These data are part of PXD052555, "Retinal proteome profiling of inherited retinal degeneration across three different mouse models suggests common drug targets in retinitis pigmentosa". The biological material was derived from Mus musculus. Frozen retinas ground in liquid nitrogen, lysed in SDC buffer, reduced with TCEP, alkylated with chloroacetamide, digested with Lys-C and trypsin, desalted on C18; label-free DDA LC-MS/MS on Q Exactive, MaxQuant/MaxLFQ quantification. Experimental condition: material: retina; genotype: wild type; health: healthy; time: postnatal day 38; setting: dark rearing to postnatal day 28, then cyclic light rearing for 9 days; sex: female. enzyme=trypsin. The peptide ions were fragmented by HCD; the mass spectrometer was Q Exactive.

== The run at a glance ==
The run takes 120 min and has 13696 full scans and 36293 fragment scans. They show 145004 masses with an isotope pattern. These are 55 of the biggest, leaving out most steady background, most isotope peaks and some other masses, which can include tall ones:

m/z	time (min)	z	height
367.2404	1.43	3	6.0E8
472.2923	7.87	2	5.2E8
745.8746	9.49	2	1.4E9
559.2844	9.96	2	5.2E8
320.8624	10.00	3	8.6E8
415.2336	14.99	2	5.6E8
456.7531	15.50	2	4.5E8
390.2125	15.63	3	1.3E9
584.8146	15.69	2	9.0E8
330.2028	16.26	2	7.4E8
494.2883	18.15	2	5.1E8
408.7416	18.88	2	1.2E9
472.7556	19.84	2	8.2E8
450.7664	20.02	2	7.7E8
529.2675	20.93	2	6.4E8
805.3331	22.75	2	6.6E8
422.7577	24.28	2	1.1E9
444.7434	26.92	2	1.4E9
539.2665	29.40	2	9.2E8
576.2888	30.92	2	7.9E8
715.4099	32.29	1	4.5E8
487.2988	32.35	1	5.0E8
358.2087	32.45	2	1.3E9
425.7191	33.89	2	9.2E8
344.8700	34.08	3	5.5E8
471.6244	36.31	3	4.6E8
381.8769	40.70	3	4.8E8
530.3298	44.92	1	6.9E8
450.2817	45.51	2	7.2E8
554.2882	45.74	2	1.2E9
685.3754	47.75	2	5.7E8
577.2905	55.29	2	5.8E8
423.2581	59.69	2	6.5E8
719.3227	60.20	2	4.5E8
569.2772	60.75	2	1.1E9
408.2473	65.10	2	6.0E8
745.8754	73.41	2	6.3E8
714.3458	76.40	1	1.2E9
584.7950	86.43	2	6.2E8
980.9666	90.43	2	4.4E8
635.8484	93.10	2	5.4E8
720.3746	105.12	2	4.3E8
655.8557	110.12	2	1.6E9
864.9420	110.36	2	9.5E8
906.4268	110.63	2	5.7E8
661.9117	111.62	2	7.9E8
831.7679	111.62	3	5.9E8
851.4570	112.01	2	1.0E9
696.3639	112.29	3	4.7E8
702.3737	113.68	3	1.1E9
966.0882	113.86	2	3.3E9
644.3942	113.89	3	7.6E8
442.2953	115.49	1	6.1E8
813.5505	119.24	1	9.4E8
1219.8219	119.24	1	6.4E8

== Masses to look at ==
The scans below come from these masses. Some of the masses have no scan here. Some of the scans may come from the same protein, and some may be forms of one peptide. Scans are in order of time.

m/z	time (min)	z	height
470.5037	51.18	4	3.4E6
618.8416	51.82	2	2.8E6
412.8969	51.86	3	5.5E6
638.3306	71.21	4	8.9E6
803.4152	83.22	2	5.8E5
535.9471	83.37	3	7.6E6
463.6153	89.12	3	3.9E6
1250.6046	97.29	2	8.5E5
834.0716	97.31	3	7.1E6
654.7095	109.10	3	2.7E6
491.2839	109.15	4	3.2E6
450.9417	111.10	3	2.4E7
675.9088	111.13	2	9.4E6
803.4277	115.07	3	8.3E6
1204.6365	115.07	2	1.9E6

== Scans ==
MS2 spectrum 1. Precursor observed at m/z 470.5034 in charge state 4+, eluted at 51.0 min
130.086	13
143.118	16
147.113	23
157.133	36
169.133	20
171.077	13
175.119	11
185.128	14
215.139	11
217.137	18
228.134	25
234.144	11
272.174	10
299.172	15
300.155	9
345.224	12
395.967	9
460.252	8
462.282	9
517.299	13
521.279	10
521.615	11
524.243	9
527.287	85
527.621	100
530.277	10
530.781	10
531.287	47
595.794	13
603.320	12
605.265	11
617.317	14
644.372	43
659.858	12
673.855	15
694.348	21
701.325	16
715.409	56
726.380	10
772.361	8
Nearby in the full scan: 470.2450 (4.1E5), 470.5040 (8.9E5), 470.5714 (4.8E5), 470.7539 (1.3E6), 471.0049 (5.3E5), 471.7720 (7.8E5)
Hits: {"ALDPRNPHNDRFVLSK": "40%"}
Peak assignments:
  130.086 y1-17
  147.113 y1
  157.133 a2
  185.128 b2
  215.139 y4-17^2+
  234.144 y2
  300.155 b3
  527.287 y13^3+
  527.621 y13^3+ iso1
  603.320 y15^3+

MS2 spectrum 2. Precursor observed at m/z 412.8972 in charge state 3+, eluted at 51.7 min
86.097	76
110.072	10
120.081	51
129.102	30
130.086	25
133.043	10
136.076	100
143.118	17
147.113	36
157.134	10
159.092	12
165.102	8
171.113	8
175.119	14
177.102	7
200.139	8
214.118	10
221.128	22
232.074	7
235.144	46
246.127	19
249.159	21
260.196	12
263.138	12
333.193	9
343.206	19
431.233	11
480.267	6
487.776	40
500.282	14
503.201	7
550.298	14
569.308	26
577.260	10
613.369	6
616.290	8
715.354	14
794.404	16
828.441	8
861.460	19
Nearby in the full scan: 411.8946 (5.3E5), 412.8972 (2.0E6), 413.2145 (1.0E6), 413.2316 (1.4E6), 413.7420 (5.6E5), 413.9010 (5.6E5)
Hits: {"VYIAC(cam)RDVLK": "99%"}
Peak assignments:
  86.097 immonium L/I
  129.102 y1-18
  130.086 y1-17
  133.043 immonium C(cam)
  136.076 immonium Y
  147.113 y1
  232.074 internal-AC(cam)
  235.144 a2
  260.196 y2
  263.138 b2
  431.233 y7^2+
  487.776 y8^2+
  503.201 internal-AC(cam)RD
  569.308 y9^2+
  613.369 y5-17
  861.460 y7

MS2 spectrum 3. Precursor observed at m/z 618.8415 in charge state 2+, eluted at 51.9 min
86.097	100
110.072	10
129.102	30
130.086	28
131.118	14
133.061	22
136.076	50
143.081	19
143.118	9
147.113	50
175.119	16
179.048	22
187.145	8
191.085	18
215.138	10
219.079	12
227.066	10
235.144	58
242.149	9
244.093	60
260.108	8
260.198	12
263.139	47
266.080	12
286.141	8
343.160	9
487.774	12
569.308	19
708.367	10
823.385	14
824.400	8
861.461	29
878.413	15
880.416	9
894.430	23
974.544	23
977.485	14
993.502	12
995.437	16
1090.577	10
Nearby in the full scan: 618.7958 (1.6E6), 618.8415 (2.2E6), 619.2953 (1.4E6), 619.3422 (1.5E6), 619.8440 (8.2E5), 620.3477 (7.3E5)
The same neutral mass as scan 2, at another charge and at about the same time. The peaks in common include that scan's b2, y1, y2, y7, y8^2+ and y9^2+.
Hits: {"VYIAC(cam)RDVLK": "99%"}
Peak assignments:
  86.097 immonium L/I
  129.102 y1-18
  130.086 y1-17
  136.076 immonium Y
  147.113 y1
  235.144 a2
  260.198 y2
  263.139 b2
  487.774 y8^2+
  569.308 y9^2+
  861.461 y7
  878.413 b7
  974.544 y8
  977.485 b8
  1090.577 b9

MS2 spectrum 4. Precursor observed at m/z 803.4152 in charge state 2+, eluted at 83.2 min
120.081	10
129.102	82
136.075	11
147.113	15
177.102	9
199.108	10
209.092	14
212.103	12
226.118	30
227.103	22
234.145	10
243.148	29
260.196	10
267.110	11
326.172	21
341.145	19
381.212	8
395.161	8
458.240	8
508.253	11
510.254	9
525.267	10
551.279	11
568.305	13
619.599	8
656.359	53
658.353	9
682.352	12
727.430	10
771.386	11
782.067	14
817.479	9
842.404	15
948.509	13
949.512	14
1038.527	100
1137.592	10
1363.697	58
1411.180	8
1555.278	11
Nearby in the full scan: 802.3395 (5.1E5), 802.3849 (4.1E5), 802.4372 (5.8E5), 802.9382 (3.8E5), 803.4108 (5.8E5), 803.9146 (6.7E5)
Hits: {"KNPEVPVNFAEFSK": "99%"}
Peak assignments:
  120.081 immonium F
  129.102 y1-18
  147.113 y1
  199.108 internal-PE-28
  209.092 internal-PE-18
  212.103 internal-NP
  226.118 b2-17
  227.103 internal-PE
  234.145 y2
  243.148 b2
  326.172 internal-PEV
  341.145 internal-NPE
  381.212 y3
  458.240 internal-PVNF
  510.254 y4
  551.279 b5-17
  568.305 b5
  682.352 y12^2+
  842.404 y7
  1038.527 y9
  1137.592 y10
  1363.697 y12

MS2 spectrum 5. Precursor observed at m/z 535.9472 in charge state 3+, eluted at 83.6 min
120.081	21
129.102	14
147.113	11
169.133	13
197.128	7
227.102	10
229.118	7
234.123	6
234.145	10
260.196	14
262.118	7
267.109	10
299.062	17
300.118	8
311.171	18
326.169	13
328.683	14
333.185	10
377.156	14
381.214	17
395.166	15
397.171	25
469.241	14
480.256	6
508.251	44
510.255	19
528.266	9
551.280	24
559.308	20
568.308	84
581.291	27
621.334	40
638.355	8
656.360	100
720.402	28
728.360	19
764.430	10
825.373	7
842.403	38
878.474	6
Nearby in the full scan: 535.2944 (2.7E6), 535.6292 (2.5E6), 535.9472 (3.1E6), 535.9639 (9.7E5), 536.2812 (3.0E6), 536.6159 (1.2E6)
The same neutral mass as scan 4, at another charge and at about the same time. Shared peaks include scan 4's b5, y1, y2, y3, y4 and y7.
Hits: {"KNPEVPVNFAEFSK": "99%"}
Peak assignments:
  120.081 immonium F
  129.102 y1-18
  147.113 y1
  169.133 internal-VP-28
  197.128 internal-VP
  227.102 internal-PE
  229.118 internal-EV
  234.123 internal-NF-28
  234.145 y2
  262.118 internal-NF
  311.171 internal-PVN
  326.169 internal-PEV
  333.185 b6^2+
  381.214 y3
  469.241 b4
  510.255 y4
  551.280 b5-17
  568.308 b5
  581.291 y5
  728.360 y6
  764.430 b7
  825.373 y7-17
  842.403 y7
  878.474 b8
Looks chimeric with: HEQILVLDPPSDLK, 3+, precursor 535.29. Ions: y2 260.196, b2 267.109, b3 395.166, b4 508.251, y5 559.308, b5 621.334, y6 656.360, b6 720.402

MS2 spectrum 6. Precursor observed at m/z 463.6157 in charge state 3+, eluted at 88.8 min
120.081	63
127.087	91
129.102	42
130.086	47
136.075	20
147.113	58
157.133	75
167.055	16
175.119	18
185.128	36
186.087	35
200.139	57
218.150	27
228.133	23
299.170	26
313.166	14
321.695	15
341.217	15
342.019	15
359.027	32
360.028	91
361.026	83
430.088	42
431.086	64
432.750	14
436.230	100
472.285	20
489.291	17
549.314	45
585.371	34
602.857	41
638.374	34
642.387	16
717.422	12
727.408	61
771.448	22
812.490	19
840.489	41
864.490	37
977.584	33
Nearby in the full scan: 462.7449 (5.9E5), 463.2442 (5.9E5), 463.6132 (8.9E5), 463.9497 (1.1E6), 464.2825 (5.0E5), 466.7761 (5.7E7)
Hits: {"LANLLFTRELAK": "99%"}
Peak assignments:
  120.081 immonium F
  129.102 y1-18
  130.086 y1-17
  147.113 y1
  157.133 a2
  185.128 b2
  200.139 y2-18
  218.150 y2
  299.170 b3
  341.217 internal-NLL
  432.750 y7^2+
  489.291 y8^2+
  602.857 y10^2+
  638.374 y11^2+
  717.422 y6
  864.490 y7
  977.584 y8

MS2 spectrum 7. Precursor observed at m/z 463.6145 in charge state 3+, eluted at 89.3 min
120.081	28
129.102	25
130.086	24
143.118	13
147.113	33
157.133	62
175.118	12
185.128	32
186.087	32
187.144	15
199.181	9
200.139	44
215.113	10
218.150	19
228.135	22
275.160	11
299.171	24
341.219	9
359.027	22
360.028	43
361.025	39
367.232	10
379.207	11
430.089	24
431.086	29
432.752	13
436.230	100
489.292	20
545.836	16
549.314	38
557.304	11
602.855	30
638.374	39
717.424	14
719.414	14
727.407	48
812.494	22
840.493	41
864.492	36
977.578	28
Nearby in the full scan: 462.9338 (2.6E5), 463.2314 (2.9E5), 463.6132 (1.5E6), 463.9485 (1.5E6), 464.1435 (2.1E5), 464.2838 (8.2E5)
Same precursor as scan 6. Shared peaks include that scan's y2, y6, y7, y7^2+, y8, y8^2+, y10^2+ and y11^2+.
Hits: {"LANLLFTRELAK": "99%"}
Peak assignments:
  120.081 immonium F
  129.102 y1-18
  130.086 y1-17
  147.113 y1
  157.133 a2
  185.128 b2
  200.139 y2-18
  218.150 y2
  299.171 b3
  341.219 internal-NLL
  432.752 y7^2+
  489.292 y8^2+
  545.836 y9^2+
  602.855 y10^2+
  638.374 y11^2+
  717.424 y6
  864.492 y7
  977.578 y8

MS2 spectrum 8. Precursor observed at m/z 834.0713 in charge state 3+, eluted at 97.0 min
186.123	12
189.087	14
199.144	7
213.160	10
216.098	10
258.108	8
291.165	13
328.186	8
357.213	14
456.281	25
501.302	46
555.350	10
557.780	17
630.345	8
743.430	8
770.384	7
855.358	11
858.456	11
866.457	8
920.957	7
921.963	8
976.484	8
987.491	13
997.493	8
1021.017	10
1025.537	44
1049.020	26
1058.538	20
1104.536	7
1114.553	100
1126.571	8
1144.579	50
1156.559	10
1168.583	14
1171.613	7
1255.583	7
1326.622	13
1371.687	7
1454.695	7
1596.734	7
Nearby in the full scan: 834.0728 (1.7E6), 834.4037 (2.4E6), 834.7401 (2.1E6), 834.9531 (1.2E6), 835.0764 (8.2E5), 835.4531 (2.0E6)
Hits: {"STSQGAQTSLHC(cam)ALAEDLEPLSGK": "99%"}
Peak assignments:
  186.123 y2-18
  189.087 b2
  258.108 b3-18
  291.165 y3
  501.302 y5
  630.345 y6
  743.430 y7
  770.384 y14^2+
  858.456 y8
  920.957 y17^2+
  976.484 y18-17^2+
  987.491 y9
  1049.020 y20^2+
  1058.538 y10
  1104.536 y21-17^2+
  1156.559 y22^2+
  1171.613 y11

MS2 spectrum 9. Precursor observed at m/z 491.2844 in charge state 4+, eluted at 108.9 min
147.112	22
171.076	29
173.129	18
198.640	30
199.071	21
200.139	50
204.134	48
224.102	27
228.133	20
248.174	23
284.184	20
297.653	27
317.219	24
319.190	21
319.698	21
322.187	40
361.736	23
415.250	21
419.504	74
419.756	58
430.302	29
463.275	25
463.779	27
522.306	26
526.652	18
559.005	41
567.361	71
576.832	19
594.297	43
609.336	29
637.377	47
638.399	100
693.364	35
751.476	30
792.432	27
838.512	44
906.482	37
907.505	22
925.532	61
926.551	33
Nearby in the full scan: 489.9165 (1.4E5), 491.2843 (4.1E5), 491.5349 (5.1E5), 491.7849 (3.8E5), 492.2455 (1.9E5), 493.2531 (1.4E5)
Hits: {"ESAPARVVNLSSIAHLIGK": "99%"}
Peak assignments:
  147.112 y1
  199.071 b2-18
  200.139 internal-NL-28
  204.134 y2
  228.133 internal-NL
  284.184 y5^2+
  297.653 b6-18^2+
  317.219 y3
  319.698 y6^2+
  322.187 internal-IAH
  419.504 y16^4+
  419.756 y8^2+
  430.302 y4
  463.275 y9^2+
  463.779 y9^2+ iso1
  526.652 y15^3+
  559.005 y16^3+
  567.361 y5
  576.832 y11^2+
  594.297 b6-18
  637.377 internal-PARVVN
  638.399 y6
  693.364 b7-18
  751.476 y7
  792.432 b8-18
  838.512 y8
  906.482 b9-18
  925.532 y9

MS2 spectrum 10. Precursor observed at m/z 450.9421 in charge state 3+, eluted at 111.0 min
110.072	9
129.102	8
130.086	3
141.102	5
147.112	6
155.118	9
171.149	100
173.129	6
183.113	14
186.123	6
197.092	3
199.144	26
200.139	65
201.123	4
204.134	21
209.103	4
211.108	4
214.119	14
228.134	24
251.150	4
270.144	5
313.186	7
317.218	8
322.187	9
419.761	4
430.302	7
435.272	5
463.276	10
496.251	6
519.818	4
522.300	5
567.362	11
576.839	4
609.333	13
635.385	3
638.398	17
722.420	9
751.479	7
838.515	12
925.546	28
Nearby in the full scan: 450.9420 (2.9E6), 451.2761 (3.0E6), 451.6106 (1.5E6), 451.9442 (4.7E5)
Compared with scan 9, the neutral mass is about 611.30 Da lighter. The peaks in common include that scan's y5, y6, y7, y8, y8^2+, y9, y9^2+ and y11^2+.
Hits: {"VVNLSSIAHLIGK": "99%"}
Peak assignments:
  110.072 immonium H
  129.102 y1-18
  130.086 y1-17
  147.112 y1
  171.149 a2
  173.129 internal-LS-28
  183.113 internal-LS-18
  186.123 y2-18
  199.144 b2
  200.139 internal-NL-28
  201.123 internal-LS
  204.134 y2
  209.103 internal-AH
  214.119 internal-VN
  228.134 internal-NL
  251.150 internal-HL
  313.186 b3
  317.218 y3
  322.187 internal-IAH
  419.761 y8^2+
  430.302 y4
  435.272 internal-IAHL
  463.276 y9^2+
  519.818 y10^2+
  567.362 y5
  576.839 y11^2+
  638.398 y6
  751.479 y7
  838.515 y8
  925.546 y9

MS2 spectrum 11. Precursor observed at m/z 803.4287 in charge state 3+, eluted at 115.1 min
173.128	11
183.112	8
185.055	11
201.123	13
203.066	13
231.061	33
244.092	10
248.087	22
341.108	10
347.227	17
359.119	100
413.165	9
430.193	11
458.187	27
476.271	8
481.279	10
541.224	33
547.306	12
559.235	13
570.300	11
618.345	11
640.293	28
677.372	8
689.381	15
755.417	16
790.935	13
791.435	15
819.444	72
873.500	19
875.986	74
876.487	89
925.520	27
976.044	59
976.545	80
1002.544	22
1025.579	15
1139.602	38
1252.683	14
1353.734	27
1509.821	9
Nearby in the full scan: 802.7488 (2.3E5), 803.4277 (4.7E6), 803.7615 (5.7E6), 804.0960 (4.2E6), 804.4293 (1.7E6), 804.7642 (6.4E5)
Hits: {"DDQVTVIGAGVTLHEALAAAESLK": "99%"}
Peak assignments:
  173.128 internal-VT-28
  183.112 internal-VT-18
  201.123 internal-VT
  203.066 a2
  231.061 b2
  244.092 internal-DQ
  341.108 b3-18
  347.227 y3
  359.119 b3
  430.193 a4
  458.187 b4
  476.271 y4
  541.224 b5-18
  547.306 y5
  559.235 b5
  570.300 y11^2+
  618.345 y6
  640.293 b6-18
  677.372 y13^2+
  689.381 y7
  755.417 y15^2+
  790.935 y16^2+
  791.435 y16^2+ iso1
  819.444 y17^2+
  873.500 y9
  875.986 y18^2+
  876.487 y18^2+ iso1
  925.520 y19^2+
  976.044 y20^2+
  976.545 y20^2+ iso1
  1002.544 y10
  1025.579 y21^2+
  1139.602 y11
  1252.683 y12
  1353.734 y13
  1509.821 y15

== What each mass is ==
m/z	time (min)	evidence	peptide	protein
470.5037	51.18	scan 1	ALDPRNPHNDRFVLSK (only a guess)	Tkt, if the peptide is right
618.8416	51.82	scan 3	VYIAC(cam)RDVLK	Rdh12
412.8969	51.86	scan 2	VYIAC(cam)RDVLK	Rdh12
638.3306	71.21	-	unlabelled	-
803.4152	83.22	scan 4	KNPEVPVNFAEFSK	Hmgb3
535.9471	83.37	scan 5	KNPEVPVNFAEFSK	Hmgb3
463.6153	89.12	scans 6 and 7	LANLLFTRELAK	Rdh12
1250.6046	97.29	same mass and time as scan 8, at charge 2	STSQGAQTSLHC(cam)ALAEDLEPLSGK	Rdh12
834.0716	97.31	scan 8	STSQGAQTSLHC(cam)ALAEDLEPLSGK	Rdh12
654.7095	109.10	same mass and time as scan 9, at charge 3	ESAPARVVNLSSIAHLIGK	Rdh12
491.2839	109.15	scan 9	ESAPARVVNLSSIAHLIGK	Rdh12
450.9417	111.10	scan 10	VVNLSSIAHLIGK	Rdh12
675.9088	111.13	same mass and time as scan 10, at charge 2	VVNLSSIAHLIGK	Rdh12
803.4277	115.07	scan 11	DDQVTVIGAGVTLHEALAAAESLK	Tkt
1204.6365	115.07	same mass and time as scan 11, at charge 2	DDQVTVIGAGVTLHEALAAAESLK	Tkt

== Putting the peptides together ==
- Scans 2, 3, 6, 7, 8, 9 and 10: 5 peptides of Retinol dehydrogenase 12 (Rdh12, Q8BYK4). These scans cover residues 66-75, 164-182, 205-216 and 257-280 of its 316 residues.